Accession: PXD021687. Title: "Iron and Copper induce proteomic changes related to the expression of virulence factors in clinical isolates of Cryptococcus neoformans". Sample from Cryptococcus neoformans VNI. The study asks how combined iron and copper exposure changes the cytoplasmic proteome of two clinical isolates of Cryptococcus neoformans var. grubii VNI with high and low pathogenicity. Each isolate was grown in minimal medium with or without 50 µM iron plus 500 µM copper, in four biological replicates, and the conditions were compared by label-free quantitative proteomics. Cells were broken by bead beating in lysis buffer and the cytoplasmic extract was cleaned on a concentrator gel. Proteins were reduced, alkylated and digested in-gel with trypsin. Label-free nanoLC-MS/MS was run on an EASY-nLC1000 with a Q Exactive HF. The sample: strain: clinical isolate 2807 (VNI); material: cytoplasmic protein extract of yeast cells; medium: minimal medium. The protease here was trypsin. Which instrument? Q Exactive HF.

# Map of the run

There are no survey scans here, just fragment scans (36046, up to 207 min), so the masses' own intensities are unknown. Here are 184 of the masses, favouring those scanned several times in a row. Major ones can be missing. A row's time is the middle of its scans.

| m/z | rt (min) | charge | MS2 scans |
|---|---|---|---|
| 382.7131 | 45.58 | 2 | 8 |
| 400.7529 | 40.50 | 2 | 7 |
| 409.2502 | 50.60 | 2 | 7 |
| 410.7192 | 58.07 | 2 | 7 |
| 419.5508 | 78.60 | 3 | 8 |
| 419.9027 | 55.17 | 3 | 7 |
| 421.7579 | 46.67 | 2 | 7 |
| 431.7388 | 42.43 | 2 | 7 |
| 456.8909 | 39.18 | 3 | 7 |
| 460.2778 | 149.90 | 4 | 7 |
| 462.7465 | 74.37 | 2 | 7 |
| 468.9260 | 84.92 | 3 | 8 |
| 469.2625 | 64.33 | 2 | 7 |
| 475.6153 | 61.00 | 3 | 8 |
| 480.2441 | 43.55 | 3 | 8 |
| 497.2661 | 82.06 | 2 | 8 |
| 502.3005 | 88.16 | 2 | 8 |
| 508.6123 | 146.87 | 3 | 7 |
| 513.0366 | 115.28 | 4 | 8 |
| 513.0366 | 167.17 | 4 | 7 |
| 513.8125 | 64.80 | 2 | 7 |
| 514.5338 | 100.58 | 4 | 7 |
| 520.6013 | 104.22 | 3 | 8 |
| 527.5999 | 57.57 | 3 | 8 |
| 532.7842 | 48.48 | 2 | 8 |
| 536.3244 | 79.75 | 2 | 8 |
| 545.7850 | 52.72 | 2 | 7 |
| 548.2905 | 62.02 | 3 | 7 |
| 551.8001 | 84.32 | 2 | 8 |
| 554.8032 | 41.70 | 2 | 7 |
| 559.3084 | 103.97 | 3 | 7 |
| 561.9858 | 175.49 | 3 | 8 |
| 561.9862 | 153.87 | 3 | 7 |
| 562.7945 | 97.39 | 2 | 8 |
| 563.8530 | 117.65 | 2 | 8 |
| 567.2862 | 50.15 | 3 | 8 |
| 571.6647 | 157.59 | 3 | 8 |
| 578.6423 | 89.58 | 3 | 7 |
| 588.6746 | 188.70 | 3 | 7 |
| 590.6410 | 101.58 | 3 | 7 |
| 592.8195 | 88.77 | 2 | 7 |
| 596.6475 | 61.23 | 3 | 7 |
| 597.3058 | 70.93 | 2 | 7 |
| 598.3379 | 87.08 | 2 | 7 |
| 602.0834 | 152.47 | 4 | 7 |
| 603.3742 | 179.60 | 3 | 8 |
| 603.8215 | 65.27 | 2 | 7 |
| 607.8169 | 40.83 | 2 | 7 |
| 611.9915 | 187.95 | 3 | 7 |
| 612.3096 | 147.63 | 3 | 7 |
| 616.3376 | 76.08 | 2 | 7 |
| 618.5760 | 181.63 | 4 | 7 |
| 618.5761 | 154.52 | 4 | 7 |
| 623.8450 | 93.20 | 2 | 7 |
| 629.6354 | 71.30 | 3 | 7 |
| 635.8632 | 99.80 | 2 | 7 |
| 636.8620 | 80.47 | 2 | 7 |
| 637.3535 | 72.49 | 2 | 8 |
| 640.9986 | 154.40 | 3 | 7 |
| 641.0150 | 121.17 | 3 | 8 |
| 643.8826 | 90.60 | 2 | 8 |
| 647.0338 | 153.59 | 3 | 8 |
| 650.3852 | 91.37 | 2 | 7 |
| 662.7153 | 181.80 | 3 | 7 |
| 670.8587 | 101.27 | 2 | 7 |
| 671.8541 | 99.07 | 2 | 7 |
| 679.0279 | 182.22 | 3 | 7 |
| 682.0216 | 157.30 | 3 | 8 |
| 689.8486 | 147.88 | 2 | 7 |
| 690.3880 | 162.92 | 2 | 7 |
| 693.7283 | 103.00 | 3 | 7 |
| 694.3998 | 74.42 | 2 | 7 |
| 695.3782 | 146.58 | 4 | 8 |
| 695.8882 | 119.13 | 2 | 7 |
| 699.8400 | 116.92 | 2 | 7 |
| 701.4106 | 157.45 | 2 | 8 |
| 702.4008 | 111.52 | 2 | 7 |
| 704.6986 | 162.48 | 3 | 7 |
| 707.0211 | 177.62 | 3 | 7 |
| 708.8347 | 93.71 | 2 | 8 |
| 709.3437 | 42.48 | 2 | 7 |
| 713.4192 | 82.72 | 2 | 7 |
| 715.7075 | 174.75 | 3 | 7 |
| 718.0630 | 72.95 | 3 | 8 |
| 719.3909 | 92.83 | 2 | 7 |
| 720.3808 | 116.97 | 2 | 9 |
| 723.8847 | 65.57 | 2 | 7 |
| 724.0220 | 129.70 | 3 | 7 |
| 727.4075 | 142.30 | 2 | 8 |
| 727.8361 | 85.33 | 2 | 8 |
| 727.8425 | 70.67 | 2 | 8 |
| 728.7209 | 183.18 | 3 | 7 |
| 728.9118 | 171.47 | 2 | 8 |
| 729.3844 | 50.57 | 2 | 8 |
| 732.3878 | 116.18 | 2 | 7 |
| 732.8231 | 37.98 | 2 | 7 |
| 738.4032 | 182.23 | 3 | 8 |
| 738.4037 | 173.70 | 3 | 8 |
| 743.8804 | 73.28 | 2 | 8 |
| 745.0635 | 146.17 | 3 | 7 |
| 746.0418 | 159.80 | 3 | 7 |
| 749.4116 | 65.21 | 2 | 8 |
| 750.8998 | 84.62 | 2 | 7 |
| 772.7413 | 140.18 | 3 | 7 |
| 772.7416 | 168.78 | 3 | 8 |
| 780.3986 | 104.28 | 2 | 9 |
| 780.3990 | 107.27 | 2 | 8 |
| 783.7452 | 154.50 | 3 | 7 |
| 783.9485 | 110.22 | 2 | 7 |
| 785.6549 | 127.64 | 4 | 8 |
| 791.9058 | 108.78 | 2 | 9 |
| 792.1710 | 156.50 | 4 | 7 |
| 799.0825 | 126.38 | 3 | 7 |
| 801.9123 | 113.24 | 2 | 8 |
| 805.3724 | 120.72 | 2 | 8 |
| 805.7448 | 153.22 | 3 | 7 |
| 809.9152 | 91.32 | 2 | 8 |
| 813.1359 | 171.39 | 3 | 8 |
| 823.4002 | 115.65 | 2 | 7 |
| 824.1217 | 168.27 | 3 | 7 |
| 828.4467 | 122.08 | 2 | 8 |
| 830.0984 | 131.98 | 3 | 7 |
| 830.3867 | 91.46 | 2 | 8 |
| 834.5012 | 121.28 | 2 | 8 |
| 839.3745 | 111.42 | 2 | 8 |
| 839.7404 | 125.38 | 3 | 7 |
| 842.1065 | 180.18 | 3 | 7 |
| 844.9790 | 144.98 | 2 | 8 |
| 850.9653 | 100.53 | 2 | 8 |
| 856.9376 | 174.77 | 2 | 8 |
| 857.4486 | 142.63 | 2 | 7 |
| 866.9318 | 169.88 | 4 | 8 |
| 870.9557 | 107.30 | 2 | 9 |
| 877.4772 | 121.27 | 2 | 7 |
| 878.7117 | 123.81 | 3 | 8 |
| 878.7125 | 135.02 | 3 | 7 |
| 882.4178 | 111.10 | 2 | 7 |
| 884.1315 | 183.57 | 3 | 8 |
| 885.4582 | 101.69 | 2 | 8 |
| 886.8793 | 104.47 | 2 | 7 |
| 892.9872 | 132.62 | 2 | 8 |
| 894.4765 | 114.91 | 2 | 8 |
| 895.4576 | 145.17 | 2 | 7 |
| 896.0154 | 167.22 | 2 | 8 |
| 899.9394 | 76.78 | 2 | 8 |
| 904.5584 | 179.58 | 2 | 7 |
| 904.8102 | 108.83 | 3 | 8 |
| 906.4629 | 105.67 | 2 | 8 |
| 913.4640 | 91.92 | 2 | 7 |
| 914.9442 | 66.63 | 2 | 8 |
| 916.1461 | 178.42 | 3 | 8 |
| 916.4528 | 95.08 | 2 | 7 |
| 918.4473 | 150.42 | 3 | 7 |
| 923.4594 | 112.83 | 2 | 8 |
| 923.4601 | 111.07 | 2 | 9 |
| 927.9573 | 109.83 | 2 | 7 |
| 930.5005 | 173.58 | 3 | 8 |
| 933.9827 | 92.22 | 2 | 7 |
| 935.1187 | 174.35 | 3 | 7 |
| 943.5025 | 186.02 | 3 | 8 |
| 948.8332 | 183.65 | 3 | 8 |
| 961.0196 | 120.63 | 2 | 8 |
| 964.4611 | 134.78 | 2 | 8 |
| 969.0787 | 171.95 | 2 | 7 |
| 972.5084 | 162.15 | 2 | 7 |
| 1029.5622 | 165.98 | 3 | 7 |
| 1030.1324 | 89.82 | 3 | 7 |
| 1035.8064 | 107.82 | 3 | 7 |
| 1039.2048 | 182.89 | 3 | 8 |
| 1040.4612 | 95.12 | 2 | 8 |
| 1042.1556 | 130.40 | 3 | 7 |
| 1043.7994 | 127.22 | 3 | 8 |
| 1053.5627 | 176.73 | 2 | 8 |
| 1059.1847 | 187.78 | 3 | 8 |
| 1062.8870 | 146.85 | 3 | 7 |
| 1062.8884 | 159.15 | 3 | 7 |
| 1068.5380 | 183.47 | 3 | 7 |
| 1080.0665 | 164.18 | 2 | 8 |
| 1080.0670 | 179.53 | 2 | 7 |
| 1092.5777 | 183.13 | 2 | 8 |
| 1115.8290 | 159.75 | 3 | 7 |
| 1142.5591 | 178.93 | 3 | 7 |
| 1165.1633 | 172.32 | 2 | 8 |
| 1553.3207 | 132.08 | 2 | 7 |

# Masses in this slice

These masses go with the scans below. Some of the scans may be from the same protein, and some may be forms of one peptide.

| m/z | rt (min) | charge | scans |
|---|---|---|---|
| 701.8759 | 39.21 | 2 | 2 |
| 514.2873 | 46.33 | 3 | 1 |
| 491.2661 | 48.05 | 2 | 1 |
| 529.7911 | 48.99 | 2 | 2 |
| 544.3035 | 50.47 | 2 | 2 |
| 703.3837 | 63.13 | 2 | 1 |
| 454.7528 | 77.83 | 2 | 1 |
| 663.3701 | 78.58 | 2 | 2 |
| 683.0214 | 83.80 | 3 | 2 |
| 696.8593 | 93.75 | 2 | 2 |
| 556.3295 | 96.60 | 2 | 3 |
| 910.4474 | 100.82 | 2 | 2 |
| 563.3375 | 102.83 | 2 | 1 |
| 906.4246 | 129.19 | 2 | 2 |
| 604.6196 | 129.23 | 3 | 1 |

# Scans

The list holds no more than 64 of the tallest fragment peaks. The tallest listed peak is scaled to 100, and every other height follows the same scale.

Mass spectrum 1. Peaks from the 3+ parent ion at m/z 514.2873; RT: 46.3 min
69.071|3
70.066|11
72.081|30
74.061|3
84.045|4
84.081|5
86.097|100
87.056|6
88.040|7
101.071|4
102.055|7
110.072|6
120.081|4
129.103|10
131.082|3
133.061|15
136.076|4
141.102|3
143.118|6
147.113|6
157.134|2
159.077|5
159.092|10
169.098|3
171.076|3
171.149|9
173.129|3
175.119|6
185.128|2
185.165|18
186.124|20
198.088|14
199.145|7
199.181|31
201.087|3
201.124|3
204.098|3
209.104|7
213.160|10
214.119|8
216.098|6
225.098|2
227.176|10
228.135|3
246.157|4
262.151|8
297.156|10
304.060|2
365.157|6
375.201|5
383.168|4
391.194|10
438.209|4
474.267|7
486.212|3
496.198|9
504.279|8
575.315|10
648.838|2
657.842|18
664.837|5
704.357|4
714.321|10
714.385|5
Peptide candidates:
#1 IIGRAPTGAEALESR (confident)
Interpreted peaks: Imm-L/I (86.097), a2 (199.181), y13^2+ (657.842), Imm-P (70.066), y3 (391.194), b2 (227.176), y5 (575.315), y2 (262.151), y4 (504.279), Imm-E (102.055), y1 (175.119), y14^2+ (714.385), internal TG (159.077), y6 (704.357), Imm-E-H2O (84.045), Imm-T (74.061), internal AP (169.098), internal TG-CO (131.082), internal AE (201.087), internal AP-CO (141.102), y13-H2O^2+ (648.838), internal AL (185.128), internal AL-CO (157.134)

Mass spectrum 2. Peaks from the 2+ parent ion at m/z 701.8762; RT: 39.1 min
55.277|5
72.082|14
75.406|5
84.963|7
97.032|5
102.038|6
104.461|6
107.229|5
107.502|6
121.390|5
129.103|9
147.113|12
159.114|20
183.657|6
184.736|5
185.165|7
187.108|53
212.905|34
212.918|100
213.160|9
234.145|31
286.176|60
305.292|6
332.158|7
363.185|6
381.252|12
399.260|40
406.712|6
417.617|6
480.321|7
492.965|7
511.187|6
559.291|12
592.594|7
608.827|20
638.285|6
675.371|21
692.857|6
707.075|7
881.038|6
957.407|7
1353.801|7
Peptide candidates:
#1 SVVLVDDPSKESK (confident)
Interpreted peaks: b3 (286.176), b2 (187.108), b4 (399.260), y2 (234.145), y6 (675.371), a2 (159.114), y11^2+ (608.827), Imm-V (72.082), y1 (147.113), y10^2+ (559.291), b4-H2O (381.252), y1-H2O (129.103), internal VL (213.160), b5-H2O (480.321), internal VL-CO (185.165), y3 (363.185)

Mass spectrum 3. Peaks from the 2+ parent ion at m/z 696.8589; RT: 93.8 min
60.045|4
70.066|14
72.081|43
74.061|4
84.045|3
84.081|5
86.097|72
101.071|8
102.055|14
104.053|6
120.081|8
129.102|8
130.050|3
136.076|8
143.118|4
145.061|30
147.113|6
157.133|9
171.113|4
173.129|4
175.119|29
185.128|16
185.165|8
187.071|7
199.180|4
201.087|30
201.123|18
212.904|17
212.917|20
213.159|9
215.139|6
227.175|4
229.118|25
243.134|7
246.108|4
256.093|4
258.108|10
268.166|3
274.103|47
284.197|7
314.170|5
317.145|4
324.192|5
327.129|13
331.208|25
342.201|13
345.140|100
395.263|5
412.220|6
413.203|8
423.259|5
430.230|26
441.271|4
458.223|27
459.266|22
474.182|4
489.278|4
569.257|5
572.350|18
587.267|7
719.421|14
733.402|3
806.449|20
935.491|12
Peptide candidates:
#1 SGEAIESFIQGVR (confident)
Interpreted peaks: b4 (345.140), Imm-L/I (86.097), b3 (274.103), Imm-V (72.081), internal EA (201.087), b2 (145.061), y1 (175.119), b5 (458.223), a5 (430.230), y3 (331.208), y4 (459.266), y7 (806.449), y5 (572.350), internal AI (185.128), Imm-E (102.055), y6 (719.421), b4-H2O (327.129), y8 (935.491), internal GEA (258.108), internal AI-CO (157.133), Imm-Q (101.071), Imm-F (120.081), b6 (587.267), internal GE (187.071), internal IE (243.134), internal IE-CO (215.139), b6-H2O (569.257), internal EAI (314.170), a3 (246.108), a4 (317.145), a1 (60.045), b3-H2O (256.093), Imm-E-H2O (84.045)

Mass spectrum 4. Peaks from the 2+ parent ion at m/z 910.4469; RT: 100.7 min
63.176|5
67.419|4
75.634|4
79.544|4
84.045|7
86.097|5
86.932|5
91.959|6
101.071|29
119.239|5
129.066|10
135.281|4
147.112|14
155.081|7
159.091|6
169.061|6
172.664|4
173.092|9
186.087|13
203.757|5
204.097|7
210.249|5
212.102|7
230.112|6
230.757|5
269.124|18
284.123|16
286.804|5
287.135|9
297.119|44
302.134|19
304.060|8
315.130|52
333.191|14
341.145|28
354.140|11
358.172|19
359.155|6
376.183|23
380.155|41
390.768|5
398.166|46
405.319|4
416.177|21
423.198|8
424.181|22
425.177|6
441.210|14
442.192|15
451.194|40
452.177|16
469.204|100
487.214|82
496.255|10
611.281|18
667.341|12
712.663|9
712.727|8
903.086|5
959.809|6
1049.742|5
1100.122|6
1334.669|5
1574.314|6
Peptide candidates:
#1 EGQTAPGGVELAVDYWK (fairly confident)
Interpreted peaks: b5-H2O (469.204), b5 (487.214), b3 (315.130), b4-H2O (398.166), b3-H2O (297.119), Imm-Q (101.071), b4 (416.177), internal GQTA (358.172), y4 (611.281), y1 (147.112), y2 (333.191), internal GQ (186.087), y12^2+ (667.341), y3 (496.255), internal TA (173.092), a3 (287.135), Imm-E-H2O (84.045), internal PGG (212.102), internal PG (155.081), b2-H2O (169.061), internal QT (230.112), Imm-W (159.091), Imm-L/I (86.097)

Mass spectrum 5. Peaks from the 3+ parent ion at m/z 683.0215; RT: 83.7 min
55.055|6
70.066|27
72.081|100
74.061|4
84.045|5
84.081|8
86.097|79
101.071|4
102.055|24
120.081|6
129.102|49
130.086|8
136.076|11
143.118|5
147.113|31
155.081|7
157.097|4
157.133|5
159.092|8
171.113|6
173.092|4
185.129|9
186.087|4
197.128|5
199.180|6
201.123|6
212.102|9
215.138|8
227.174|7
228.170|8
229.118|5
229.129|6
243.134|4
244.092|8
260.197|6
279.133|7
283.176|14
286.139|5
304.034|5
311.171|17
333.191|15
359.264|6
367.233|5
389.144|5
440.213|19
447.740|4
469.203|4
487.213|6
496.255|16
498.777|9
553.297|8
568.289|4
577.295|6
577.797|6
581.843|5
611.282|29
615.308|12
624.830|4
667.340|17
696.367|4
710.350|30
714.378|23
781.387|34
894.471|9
Compared with scan 4, the neutral mass is about 227.16 Da heavier. Recurring here: that scan's y1, y2, y3, y4 and y12^2+. Shifted by that mass: that scan's b5 to 714.378 (b7 here).
Peptide candidates:
#1 VKEGQTAPGGVELAVDYWK (confident)
Interpreted peaks: Imm-V (72.081), Imm-L/I (86.097), y1-H2O (129.102), y6 (781.387), y1 (147.113), y5 (710.350), y4 (611.282), Imm-P (70.066), Imm-E (102.055), b7 (714.378), internal PGGVE (440.213), y12^2+ (667.340), internal PGGV (311.171), y3 (496.255), y2 (333.191), Imm-Y (136.076), internal PGG (212.102), y7 (894.471), internal LA (185.129), b2 (228.170), Imm-W (159.092), internal EL-CO (215.138), y1-NH3 (130.086), internal PGGVEL (553.297), Imm-K-NH3 (84.081), internal PG (155.081), internal VE-CO (201.123), b12^2+ isotope (577.797), b12^2+ (577.295), internal AV (171.113), Imm-E-H2O (84.045), internal GVE (286.139), internal VE (229.118), internal AV-CO (143.118), internal LA-CO (157.133), internal GQ (186.087), b7-H2O (696.367), internal GV (157.097), internal EL (243.134), internal TA (173.092), b13-H2O^2+ (624.830), y7^2+ (447.740), Imm-Q (101.071), b12-H2O^2+ (568.289), y1^2+ (74.061)

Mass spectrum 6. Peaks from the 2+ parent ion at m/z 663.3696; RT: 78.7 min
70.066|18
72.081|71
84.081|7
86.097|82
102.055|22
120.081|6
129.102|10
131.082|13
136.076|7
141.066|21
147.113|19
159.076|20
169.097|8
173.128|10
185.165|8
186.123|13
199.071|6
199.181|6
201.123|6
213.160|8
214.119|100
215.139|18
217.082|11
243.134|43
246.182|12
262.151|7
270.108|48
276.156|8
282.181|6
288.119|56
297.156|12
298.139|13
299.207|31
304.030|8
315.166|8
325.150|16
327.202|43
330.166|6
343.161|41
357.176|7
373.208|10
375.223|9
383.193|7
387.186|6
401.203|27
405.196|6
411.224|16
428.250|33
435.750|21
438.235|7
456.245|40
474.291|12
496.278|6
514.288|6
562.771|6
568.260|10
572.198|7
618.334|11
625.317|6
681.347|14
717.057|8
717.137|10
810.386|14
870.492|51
Peptide candidates:
#1 GGVLEPEGIVEVK (confident)
Interpreted peaks: b3 (214.119), Imm-L/I (86.097), Imm-V (72.081), y8 (870.492), internal LE (243.134), b4 (327.202), b5 (456.245), a5 (428.250), a4 (299.207), Imm-E (102.055), y8^2+ (435.750), y1 (147.113), internal LE-CO (215.139), Imm-P (70.066), a3 (186.123), y4 (474.291), y2 (246.182), y1-H2O (129.102), y3 (375.223), internal VL-CO (185.165), internal VL (213.160), b5-H2O (438.235), Imm-K-NH3 (84.081), internal PEGIVE (625.317), internal PEGIV (496.278)

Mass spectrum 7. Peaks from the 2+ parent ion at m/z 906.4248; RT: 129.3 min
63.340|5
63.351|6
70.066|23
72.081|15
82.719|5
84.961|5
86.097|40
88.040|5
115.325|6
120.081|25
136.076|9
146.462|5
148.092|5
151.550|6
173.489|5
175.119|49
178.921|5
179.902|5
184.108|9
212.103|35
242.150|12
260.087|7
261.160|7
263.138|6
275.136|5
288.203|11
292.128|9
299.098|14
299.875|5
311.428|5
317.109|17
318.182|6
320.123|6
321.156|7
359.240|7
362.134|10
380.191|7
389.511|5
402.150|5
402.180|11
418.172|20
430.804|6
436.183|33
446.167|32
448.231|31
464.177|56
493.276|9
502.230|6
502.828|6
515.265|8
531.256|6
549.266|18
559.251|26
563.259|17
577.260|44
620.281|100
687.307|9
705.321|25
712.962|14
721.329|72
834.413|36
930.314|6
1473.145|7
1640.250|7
Peptide candidates:
#1 DGSGFLQC[Carbamidomethyl]ILTGDC[Carbamidomethyl]IR (confident)
Interpreted peaks: y5 (620.281), y6 (721.329), b5 (464.177), y1 (175.119), b6 (577.260), Imm-L/I (86.097), y7 (834.413), a5 (436.183), b5-H2O (446.167), y3 (448.231), b6-H2O (559.251), b7 (705.321), Imm-F (120.081), a6 (549.266), b4 (317.109), y4 (563.259), b4-H2O (299.098), internal LQ (242.150), y2 (288.203), internal LQC[Carbamidomethyl] (402.180), b7-H2O (687.307), internal SGF (292.128), internal LQC[Carbamidomethyl]I (515.265), b3 (260.087), internal FL (261.160), internal GFL (318.182), a1 (88.040)

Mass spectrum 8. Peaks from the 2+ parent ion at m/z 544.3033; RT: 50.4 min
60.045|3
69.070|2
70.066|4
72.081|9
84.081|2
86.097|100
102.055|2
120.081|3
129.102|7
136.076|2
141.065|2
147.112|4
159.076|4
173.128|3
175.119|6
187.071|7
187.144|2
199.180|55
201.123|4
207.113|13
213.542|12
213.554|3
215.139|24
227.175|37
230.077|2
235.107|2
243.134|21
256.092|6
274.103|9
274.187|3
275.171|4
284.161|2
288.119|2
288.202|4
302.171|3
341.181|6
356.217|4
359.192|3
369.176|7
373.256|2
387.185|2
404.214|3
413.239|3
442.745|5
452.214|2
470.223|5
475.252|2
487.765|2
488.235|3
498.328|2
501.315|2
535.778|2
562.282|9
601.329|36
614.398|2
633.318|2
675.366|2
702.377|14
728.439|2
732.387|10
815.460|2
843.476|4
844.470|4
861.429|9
Peptide candidates:
#1 ILEGLSAEQK (confident)
Interpreted peaks: Imm-L/I (86.097), a2 (199.180), b2 (227.175), internal LE-CO (215.139), internal LE (243.134), y7 (732.387), y8 (861.429), y5 (562.282), y1-H2O (129.102), y1 (147.112), internal LS (201.123), b3 (356.217), internal SA (159.076), y2 (275.171), b4 (413.239), internal LS-CO (173.128), Imm-S (60.045), y3 (404.214), Imm-E (102.055), Imm-K-NH3 (84.081), y4 (475.252), y6 (675.366), y9^2+ (487.765), internal SAE (288.119), internal SA-H2O (141.065), y3-NH3 (387.185)
Likely co-fragmented peptide: ADSLTPSELR, charge 2, m/z 544.78; its peaks: y1 (175.119), b2 (187.071), b3 (274.103), y2 (288.202), b5 (488.235), y5 (601.329), y6 (702.377), y7 (815.460)

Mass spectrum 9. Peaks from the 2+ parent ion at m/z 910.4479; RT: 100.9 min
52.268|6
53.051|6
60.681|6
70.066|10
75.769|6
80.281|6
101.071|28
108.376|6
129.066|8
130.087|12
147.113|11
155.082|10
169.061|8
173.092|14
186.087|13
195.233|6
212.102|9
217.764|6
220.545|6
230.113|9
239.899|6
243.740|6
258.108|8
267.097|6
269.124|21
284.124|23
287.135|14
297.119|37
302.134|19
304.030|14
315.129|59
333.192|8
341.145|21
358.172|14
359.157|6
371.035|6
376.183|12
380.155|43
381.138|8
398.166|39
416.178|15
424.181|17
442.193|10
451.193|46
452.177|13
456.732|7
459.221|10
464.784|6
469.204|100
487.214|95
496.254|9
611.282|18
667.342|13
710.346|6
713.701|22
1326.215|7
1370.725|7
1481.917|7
Same precursor as scan 4 and at about the same time. Shared peaks include scan 4's b3, b4, b5, y1, y2, y3, y4 and y12^2+.
Peptide candidates:
#1 EGQTAPGGVELAVDYWK (confident)
Interpreted peaks: b5-H2O (469.204), b5 (487.214), b3 (315.129), b4-H2O (398.166), b3-H2O (297.119), Imm-Q (101.071), y4 (611.282), b4 (416.178), internal GQTA (358.172), a3 (287.135), internal TA (173.092), y12^2+ (667.342), internal GQ (186.087), y1-NH3 (130.087), y1 (147.113), internal PG (155.082), a5 (459.221), Imm-P (70.066), internal PGG (212.102), internal QT (230.113), y3 (496.254), b2-H2O (169.061), y2 (333.192), y5 (710.346)

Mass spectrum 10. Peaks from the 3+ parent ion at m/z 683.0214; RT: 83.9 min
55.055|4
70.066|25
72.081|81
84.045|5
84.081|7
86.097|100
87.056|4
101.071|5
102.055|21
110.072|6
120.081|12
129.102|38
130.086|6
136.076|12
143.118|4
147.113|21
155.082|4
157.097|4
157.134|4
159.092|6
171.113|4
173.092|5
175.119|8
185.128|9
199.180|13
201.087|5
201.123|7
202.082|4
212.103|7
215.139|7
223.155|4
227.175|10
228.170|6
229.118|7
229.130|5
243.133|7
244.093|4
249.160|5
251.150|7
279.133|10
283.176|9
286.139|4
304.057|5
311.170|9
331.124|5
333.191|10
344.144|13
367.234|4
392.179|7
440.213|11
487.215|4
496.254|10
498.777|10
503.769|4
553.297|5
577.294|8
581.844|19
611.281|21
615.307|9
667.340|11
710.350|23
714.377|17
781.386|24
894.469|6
The same precursor as scan 5 and at about the same time. Shared peaks include scan 5's y1, y2, y3, y4, y5, y6, y7 and y12^2+.
Peptide candidates:
#1 VKEGQTAPGGVELAVDYWK (confident)
Interpreted peaks: Imm-L/I (86.097), Imm-V (72.081), y1-H2O (129.102), Imm-P (70.066), y6 (781.386), y5 (710.350), Imm-E (102.055), y4 (611.281), y1 (147.113), b7 (714.377), Imm-Y (136.076), y12^2+ (667.340), internal PGGVE (440.213), y3 (496.254), y2 (333.191), internal LA (185.128), internal PGGV (311.170), b12^2+ (577.294), Imm-K-NH3 (84.081), internal EL-CO (215.139), internal PGG (212.103), internal VE-CO (201.123), internal VE (229.118), internal EL (243.133), y1-NH3 (130.086), y7 (894.469), Imm-W (159.092), b2 (228.170), Imm-Q (101.071), internal PGGVEL (553.297), internal TA (173.092), Imm-E-H2O (84.045), internal AV (171.113), internal LA-CO (157.134), b11-H2O^2+ (503.769), internal GVE (286.139), internal GV (157.097), internal PG (155.082), internal AV-CO (143.118)

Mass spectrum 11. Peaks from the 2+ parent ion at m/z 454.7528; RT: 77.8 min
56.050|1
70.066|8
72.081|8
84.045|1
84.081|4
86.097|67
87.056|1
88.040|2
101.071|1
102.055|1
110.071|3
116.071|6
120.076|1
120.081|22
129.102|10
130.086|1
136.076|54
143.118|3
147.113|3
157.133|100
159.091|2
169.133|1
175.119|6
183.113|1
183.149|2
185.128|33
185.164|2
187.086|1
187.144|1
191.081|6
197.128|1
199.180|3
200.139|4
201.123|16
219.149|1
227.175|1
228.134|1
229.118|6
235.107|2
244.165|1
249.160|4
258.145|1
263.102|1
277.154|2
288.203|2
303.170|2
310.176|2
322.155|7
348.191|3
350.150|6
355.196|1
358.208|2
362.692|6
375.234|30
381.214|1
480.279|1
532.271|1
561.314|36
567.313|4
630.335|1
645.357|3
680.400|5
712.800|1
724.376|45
Peptide candidates:
#1 AIYWSLR (fairly confident)
Interpreted peaks: a2 (157.133), Imm-L/I (86.097), Imm-Y (136.076), y5 (724.376), y4 (561.314), b2 (185.128), y3 (375.234), internal SL (201.123), internal YW-CO (322.155), internal YW (350.150), y5^2+ (362.692), y1 (175.119), internal IY-CO (249.160), b3 (348.191), Imm-W (159.091), internal IY (277.154), y2 (288.203), y3-NH3 (358.208), internal SL-H2O (183.113)

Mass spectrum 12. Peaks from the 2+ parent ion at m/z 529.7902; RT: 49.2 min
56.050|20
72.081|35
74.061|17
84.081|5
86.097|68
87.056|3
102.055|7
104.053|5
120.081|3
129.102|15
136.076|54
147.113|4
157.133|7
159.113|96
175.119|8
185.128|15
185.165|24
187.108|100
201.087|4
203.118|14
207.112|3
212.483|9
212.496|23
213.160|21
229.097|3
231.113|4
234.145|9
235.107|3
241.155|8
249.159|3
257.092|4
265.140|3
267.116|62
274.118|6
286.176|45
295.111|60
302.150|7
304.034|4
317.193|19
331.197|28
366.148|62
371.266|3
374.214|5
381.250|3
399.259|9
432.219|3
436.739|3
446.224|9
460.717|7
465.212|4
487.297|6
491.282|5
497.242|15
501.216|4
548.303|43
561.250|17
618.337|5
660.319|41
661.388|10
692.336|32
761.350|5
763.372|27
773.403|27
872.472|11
Against scan 2, this peptide measures about 344.17 Da lighter. Shared peaks include scan 2's b2, b3, b4, y1 and y2. Moved by the same mass, divided by the ion's charge: that scan's y6 to 331.197 (y3 here), y11^2+ to 436.739 (y8^2+ here).
Peptide candidates:
#1 SVVLVDDPSK (confident)
Interpreted peaks: b2 (187.108), a2 (159.113), Imm-L/I (86.097), b3 (286.176), y6 (660.319), Imm-V (72.081), y3 (331.197), y7 (773.403), internal VL-CO (185.165), internal VL (213.160), y5 (561.250), y1-H2O (129.102), y8 (872.472), y2 (234.145), y4 (446.224), b4 (399.259), Imm-K-NH3 (84.081), y1 (147.113), y8^2+ (436.739), a4 (371.266), b4-H2O (381.250)
Likely co-fragmented peptide: M[Oxidation]FAYPDAAR, charge 2, m/z 529.24; its peaks: y1 (175.119), b2 (295.111), y3 (317.193), b3 (366.148), y4 (432.219), y6 (692.336), y7 (763.372)

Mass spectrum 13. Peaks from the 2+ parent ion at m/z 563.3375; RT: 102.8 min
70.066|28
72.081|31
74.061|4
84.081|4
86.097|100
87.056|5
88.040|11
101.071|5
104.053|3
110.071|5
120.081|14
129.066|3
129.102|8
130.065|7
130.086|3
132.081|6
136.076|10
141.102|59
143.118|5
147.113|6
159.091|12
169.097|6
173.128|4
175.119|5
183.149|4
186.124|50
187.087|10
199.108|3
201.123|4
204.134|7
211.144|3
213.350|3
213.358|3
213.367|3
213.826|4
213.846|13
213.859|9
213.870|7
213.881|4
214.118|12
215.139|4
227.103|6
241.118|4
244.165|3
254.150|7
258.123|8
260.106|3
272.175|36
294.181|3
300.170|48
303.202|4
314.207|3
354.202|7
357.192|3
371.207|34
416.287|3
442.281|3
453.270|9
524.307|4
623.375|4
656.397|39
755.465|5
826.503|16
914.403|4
Peptide candidates:
#1 IWAVPE[Methyl]LVGK (fairly confident)
Interpreted peaks: Imm-L/I (86.097), y2-H2O (186.124), b2 (300.170), y6 (656.397), a2 (272.175), b3 (371.207), Imm-V (72.081), Imm-P (70.066), y8 (826.503), Imm-W (159.091), internal VPE[Methyl]L (453.270), internal WA (258.123), y1-H2O (129.102), internal PE[Methyl]L (354.202), y2 (204.134), y1 (147.113), y7 (755.465), y3 (303.202), internal PE[Methyl] (241.118), Imm-K-NH3 (84.081), y1-NH3 (130.086), internal WAV (357.192), y4 (416.287)

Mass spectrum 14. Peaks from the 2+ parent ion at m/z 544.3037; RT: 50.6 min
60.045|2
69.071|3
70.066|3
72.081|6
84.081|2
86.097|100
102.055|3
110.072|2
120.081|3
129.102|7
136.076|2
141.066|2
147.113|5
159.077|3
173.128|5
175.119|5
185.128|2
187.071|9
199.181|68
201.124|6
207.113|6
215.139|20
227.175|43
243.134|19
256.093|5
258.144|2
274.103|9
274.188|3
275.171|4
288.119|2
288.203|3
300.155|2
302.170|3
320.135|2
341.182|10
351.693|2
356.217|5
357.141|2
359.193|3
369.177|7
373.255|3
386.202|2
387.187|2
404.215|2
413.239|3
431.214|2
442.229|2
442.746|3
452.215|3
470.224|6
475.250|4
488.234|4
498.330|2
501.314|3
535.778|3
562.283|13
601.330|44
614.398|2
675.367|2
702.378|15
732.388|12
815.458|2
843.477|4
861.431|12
The same precursor as scan 8 and at about the same time. Shared peaks include that scan's y1, y2, y3, y4, y5, y6, y7 and y8.
Peptide candidates:
#1 ILEGLSAEQK (confident)
Interpreted peaks: Imm-L/I (86.097), a2 (199.181), b2 (227.175), internal LE-CO (215.139), internal LE (243.134), y5 (562.283), y8 (861.431), y7 (732.388), y1-H2O (129.102), internal LS (201.124), b3 (356.217), y1 (147.113), internal LS-CO (173.128), y2 (275.171), y4 (475.250), b4 (413.239), internal SA (159.077), Imm-E (102.055), Imm-K-NH3 (84.081), internal SA-H2O (141.066), y6 (675.367), y3 (404.215), internal SAE (288.119), Imm-S (60.045), internal LEG (300.155), y3-H2O (386.202), y3-NH3 (387.187), y2-NH3 (258.144), y8^2+ (431.214)
Likely co-fragmented peptide: ADSLTPSELR, charge 2, m/z 544.78; its peaks: y1 (175.119), b2 (187.071), b3 (274.103), y2 (288.203), b5 (488.234), y5 (601.330), y6 (702.378), y7 (815.458)

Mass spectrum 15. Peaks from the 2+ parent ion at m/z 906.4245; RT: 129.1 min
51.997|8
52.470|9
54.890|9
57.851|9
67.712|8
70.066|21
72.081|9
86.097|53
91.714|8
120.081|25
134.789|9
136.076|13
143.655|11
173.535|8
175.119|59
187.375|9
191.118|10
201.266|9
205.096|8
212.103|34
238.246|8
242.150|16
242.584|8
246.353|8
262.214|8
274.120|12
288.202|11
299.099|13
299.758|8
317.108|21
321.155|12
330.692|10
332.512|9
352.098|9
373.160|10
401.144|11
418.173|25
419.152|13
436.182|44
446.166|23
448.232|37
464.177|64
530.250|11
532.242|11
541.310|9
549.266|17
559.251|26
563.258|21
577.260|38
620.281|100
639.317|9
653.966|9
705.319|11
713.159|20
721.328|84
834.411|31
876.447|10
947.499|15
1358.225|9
Same precursor as scan 7 and at about the same time. The peaks in common include scan 7's b7, y1, y2, y3, y4, y5, y6 and y7.
Peptide candidates:
#1 DGSGFLQC[Carbamidomethyl]ILTGDC[Carbamidomethyl]IR (confident)
Interpreted peaks: y5 (620.281), y6 (721.328), b5 (464.177), y1 (175.119), Imm-L/I (86.097), a5 (436.182), b6 (577.260), y3 (448.232), y7 (834.411), b6-H2O (559.251), Imm-F (120.081), b5-H2O (446.166), b4 (317.108), y4 (563.258), a6 (549.266), internal LQ (242.150), y8 (947.499), b4-H2O (299.099), internal C[Carbamidomethyl]I (274.120), b7 (705.319), y2 (288.202), internal GF (205.096)

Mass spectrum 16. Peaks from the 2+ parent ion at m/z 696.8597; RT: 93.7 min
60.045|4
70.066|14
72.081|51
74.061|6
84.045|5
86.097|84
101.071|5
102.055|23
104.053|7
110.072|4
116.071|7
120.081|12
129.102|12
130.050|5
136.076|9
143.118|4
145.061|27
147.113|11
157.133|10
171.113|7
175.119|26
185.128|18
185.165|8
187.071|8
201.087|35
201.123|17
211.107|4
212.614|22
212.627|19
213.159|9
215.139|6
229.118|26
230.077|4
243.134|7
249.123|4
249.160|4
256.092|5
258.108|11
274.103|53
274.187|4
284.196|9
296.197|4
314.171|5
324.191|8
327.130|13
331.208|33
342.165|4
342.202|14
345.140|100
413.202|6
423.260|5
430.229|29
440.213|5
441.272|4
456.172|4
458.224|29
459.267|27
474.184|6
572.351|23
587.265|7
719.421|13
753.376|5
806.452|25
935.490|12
The same precursor as scan 3 and at about the same time. Shared peaks include that scan's b6, y1, y3, y4, y5, y6, y7 and y8.
Peptide candidates:
#1 SGEAIESFIQGVR (confident)
Interpreted peaks: b4 (345.140), Imm-L/I (86.097), b3 (274.103), Imm-V (72.081), internal EA (201.087), y3 (331.208), a5 (430.229), b5 (458.224), y4 (459.267), b2 (145.061), y1 (175.119), y7 (806.452), y5 (572.351), Imm-E (102.055), internal AI (185.128), b4-H2O (327.130), y6 (719.421), Imm-F (120.081), y8 (935.490), internal GEA (258.108), internal AI-CO (157.133), internal GE (187.071), internal IE (243.134), b6 (587.265), internal IE-CO (215.139), b3-H2O (256.092), Imm-Q (101.071), Imm-E-H2O (84.045), internal EAI (314.171), b5-H2O (440.213), a1 (60.045), y2 (274.187)

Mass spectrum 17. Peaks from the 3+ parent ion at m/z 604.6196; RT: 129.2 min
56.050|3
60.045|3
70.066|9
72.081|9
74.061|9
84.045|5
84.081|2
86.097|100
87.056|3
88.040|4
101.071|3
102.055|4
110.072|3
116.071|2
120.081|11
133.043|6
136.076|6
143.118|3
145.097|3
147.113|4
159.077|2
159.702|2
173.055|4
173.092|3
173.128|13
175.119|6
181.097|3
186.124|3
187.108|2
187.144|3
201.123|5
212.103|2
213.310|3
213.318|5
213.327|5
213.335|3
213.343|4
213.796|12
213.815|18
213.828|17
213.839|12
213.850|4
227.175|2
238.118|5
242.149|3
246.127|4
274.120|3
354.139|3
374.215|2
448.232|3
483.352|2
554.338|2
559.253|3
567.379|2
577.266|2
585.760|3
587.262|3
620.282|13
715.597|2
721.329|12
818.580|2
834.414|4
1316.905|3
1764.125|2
Same neutral mass as scan 7, at another charge and at about the same time. Shared peaks include that scan's b6, y1, y3, y5, y6 and y7.
Peptide candidates:
#1 DGSGFLQC[Carbamidomethyl]ILTGDC[Carbamidomethyl]IR (fairly confident)
Interpreted peaks: Imm-L/I (86.097), y5 (620.282), y6 (721.329), Imm-F (120.081), Imm-T (74.061), y1 (175.119), Imm-C(cam) (133.043), Imm-Q-NH3 (84.045), b2 (173.055), y7 (834.414), a1 (88.040), Imm-Q (101.071), Imm-S (60.045), b6-H2O (559.253), y3 (448.232), b6 (577.266)

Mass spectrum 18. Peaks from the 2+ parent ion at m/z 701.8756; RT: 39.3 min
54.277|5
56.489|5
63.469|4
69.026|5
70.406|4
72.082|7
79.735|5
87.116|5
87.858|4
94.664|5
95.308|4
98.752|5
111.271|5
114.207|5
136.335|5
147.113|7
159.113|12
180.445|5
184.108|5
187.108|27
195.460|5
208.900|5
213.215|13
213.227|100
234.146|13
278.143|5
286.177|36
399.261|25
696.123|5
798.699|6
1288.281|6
The same precursor as scan 2 and at about the same time. Shared peaks include scan 2's b2, b3, b4, y1 and y2.
Peptide candidates:
#1 SVVLVDDPSKESK (fairly confident)
Interpreted peaks: b3 (286.177), b2 (187.108), b4 (399.261), y2 (234.146), a2 (159.113), Imm-V (72.082), y1 (147.113)

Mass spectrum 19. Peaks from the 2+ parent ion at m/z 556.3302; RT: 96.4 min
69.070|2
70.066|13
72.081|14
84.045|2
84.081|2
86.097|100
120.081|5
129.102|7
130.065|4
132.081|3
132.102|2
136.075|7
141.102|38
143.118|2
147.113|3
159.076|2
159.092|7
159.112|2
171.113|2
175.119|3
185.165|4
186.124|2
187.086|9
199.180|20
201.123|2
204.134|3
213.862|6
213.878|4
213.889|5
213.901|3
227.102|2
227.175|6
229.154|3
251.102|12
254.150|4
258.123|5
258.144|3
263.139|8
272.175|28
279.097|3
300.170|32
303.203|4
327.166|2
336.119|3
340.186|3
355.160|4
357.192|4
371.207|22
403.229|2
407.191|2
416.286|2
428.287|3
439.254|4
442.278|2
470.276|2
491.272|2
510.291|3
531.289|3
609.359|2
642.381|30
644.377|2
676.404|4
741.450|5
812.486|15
Relative to scan 13, the neutral mass is about 14.01 Da lighter. Recurring here: scan 13's b2, b3, y1, y2, y3 and y4. Shifted by that mass: scan 13's y6 to 642.381, y7 to 741.450, y8 to 812.486.
Peptide candidates:
#1 IWAVPELVGK (confident)
Interpreted peaks: Imm-L/I (86.097), b2 (300.170), y6 (642.381), a2 (272.175), b3 (371.207), y8 (812.486), Imm-V (72.081), Imm-P (70.066), y1-H2O (129.102), Imm-W (159.092), internal WA (258.123), y7 (741.450), internal VPEL (439.254), y3 (303.203), internal WAV (357.192), internal PEL (340.186), y2 (204.134), y1 (147.113), y2-H2O (186.124), y4 (416.286), a4 (442.278), b4 (470.276), Imm-E-H2O (84.045), Imm-K-NH3 (84.081), internal AV-CO (143.118), internal AV (171.113), internal PE (227.102), y9-NH3^2+ (491.272)

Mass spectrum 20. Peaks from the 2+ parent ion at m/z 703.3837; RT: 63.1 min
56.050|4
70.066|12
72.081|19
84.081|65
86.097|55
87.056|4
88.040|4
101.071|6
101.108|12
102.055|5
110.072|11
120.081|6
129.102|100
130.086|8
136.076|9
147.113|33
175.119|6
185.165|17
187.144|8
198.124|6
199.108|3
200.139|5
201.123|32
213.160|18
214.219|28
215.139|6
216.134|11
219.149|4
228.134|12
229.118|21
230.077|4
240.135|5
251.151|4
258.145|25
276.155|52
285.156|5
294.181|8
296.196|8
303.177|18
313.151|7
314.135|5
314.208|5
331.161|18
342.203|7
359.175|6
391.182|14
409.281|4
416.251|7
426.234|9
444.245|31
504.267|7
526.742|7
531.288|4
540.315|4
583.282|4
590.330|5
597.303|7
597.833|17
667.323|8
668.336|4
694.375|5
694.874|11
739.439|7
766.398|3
Peptide candidates:
#1 KSDLPVVYIDEK (confident)
Interpreted peaks: y1-H2O (129.102), Imm-K-NH3 (84.081), Imm-L/I (86.097), y2 (276.155), y1 (147.113), internal DL-CO (201.123), b4 (444.245), y2-H2O (258.145), internal DL (229.118), Imm-V (72.081), b3 (331.161), y3 (391.182), a1 (101.108), Imm-P (70.066), b2 (216.134), p-NH3^2+ (694.874), Imm-Y (136.076), b4-H2O (426.234), y5 (667.323), y1-NH3 (130.086), internal PVV (296.196), b7 (739.439), y4 (504.267), a4 (416.251), b3-H2O (313.151), b2-H2O (198.124), Imm-E (102.055), p-H2O^2+ (694.375), b3-NH3 (314.135), Imm-D (88.040), internal LPVV (409.281), y6 (766.398), b2-NH3 (199.108)

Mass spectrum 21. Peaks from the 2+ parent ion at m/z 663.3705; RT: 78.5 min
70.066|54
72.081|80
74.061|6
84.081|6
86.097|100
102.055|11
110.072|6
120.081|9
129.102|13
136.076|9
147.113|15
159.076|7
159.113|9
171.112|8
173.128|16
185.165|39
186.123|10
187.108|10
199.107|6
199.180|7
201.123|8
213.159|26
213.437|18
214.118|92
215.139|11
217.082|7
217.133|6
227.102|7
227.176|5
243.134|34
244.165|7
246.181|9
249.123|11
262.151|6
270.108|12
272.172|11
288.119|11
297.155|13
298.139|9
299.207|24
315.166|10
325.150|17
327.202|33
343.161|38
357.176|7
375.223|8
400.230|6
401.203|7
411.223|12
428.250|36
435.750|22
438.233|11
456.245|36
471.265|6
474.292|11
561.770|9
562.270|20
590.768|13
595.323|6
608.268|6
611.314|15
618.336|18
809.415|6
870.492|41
The same precursor as scan 6 and at about the same time. The peaks in common include that scan's b4, b5, y1, y2, y3, y4, y8 and y8^2+.
Peptide candidates:
#1 GGVLEPEGIVEVK (confident)
Interpreted peaks: Imm-L/I (86.097), b3 (214.118), Imm-V (72.081), Imm-P (70.066), y8 (870.492), internal VL-CO (185.165), a5 (428.250), b5 (456.245), internal LE (243.134), b4 (327.202), internal VL (213.159), a4 (299.207), y8^2+ (435.750), y1 (147.113), y1-H2O (129.102), Imm-E (102.055), internal LE-CO (215.139), y4 (474.292), b5-H2O (438.233), a3 (186.123), y2 (246.181), internal GI (171.112), y3 (375.223), internal EP (227.102), Imm-K-NH3 (84.081), internal EP-CO (199.107)

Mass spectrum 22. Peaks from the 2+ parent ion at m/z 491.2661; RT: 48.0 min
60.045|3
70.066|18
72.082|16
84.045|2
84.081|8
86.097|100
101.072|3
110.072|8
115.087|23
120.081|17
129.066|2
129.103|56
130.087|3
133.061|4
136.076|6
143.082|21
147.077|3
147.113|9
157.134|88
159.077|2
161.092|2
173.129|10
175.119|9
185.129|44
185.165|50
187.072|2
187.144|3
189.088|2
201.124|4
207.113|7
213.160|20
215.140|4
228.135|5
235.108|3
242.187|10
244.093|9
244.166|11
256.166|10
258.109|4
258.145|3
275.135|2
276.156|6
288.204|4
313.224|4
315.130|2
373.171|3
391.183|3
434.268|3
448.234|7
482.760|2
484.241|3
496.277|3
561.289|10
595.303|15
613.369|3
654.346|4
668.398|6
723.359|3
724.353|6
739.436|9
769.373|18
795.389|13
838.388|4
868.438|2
Peptide candidates:
#1 IVDGLSSYK (confident)
Interpreted peaks: Imm-L/I (86.097), y1-H2O (129.103), a2 (185.165), b2 (213.160), y7 (769.373), Imm-V (72.082), y1 (147.113), Imm-K-NH3 (84.081), Imm-Y (136.076), y6 (654.346), internal DGLS (373.171), internal GLS (258.145), Imm-S (60.045), y1-NH3 (130.087), y4 (484.241), y8 (868.438)

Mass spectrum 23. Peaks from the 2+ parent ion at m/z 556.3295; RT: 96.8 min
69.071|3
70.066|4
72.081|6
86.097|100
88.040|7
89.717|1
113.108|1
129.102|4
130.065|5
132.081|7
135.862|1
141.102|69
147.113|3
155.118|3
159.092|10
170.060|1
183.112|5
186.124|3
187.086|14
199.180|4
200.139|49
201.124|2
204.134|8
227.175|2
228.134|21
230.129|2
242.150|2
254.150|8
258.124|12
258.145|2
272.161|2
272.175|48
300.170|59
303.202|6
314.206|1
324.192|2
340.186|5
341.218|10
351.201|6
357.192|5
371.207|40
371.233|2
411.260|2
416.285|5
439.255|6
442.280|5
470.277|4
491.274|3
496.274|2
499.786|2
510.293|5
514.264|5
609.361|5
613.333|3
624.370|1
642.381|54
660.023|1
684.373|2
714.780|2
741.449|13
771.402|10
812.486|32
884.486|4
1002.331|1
Same precursor as scan 19 and at about the same time. Recurring here: scan 19's b4, y1, y2, y3, y4, y6, y7 and y8.
Peptide candidates:
#1 IWAVPELVGK (confident)
Interpreted peaks: Imm-L/I (86.097), b2 (300.170), y6 (642.381), a2 (272.175), b3 (371.207), y8 (812.486), y7 (741.449), internal WA (258.124), Imm-W (159.092), y2 (204.134), y3 (303.202), internal VPEL (439.255), Imm-V (72.081), a4 (442.280), y4 (416.285), internal PEL (340.186), internal WAV (357.192), y1-H2O (129.102), Imm-P (70.066), b4 (470.277), y9-NH3^2+ (491.274), y1 (147.113), y2-H2O (186.124), y7^2+ (371.233), y9^2+ (499.786), internal WA-CO (230.129), internal PELVG (496.274), y6-H2O (624.370)
Likely co-fragmented peptide: NLLSAVYFGK, charge 2, m/z 556.31; its peaks: b2 (228.134), b3 (341.218), y3 (351.201), y4 (514.264), y5 (613.333), y6 (684.373), y7 (771.402), y8 (884.486)

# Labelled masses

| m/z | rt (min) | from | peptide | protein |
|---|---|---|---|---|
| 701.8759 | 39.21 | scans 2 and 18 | SVVLVDDPSKESK | asparagine--tRNA ligase (J9VPU9) |
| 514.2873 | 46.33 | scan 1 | IIGRAPTGAEALESR | asparagine--tRNA ligase (J9VPU9) |
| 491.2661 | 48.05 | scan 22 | IVDGLSSYK | Acetyl-CoA carboxylase/biotin carboxylase (J9VTZ1) |
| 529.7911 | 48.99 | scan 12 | SVVLVDDPSK | asparagine--tRNA ligase (J9VPU9) |
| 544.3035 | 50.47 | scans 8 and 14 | ILEGLSAEQK | Acetyl-CoA carboxylase/biotin carboxylase (J9VTZ1) |
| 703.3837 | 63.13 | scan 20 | KSDLPVVYIDEK | asparagine--tRNA ligase (J9VPU9) |
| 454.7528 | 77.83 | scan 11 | AIYWSLR | Acetyl-CoA carboxylase/biotin carboxylase (J9VTZ1) |
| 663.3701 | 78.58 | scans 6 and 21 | GGVLEPEGIVEVK | Acetyl-CoA carboxylase/biotin carboxylase (J9VTZ1) |
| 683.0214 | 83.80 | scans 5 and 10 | VKEGQTAPGGVELAVDYWK | asparagine--tRNA ligase (J9VPU9) |
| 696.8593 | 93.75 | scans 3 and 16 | SGEAIESFIQGVR | Acetyl-CoA carboxylase/biotin carboxylase (J9VTZ1) |
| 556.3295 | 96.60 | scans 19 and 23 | IWAVPELVGK | asparagine--tRNA ligase (J9VPU9) |
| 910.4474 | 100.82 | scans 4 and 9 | EGQTAPGGVELAVDYWK | asparagine--tRNA ligase (J9VPU9) |
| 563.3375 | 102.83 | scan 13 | IWAVPE[Methyl]LVGK | asparagine--tRNA ligase (J9VPU9) |
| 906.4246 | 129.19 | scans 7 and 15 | DGSGFLQC[Carbamidomethyl]ILTGDC[Carbamidomethyl]IR | asparagine--tRNA ligase (J9VPU9) |
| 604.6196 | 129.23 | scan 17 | DGSGFLQC[Carbamidomethyl]ILTGDC[Carbamidomethyl]IR | asparagine--tRNA ligase (J9VPU9) |

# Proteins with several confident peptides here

- Scans 1, 2, 4, 5, 7, 9, 10, 12, 13, 15, 17, 18, 19, 20 and 23: 8 peptides of asparagine--tRNA ligase (CNAG_02418, J9VPU9). These scans cover residues 34-45, 151-163, 167-176, 200-215 and 237-270 of its 600 residues.
- Scans 3, 6, 8, 11, 14, 16, 21 and 22: 5 peptides of Acetyl-CoA carboxylase/biotin carboxylase (CNAG_05759, J9VTZ1). These scans cover residues 1976-1984, 2024-2036, 2122-2128, 2177-2189 and 2215-2224 of its 2237 residues.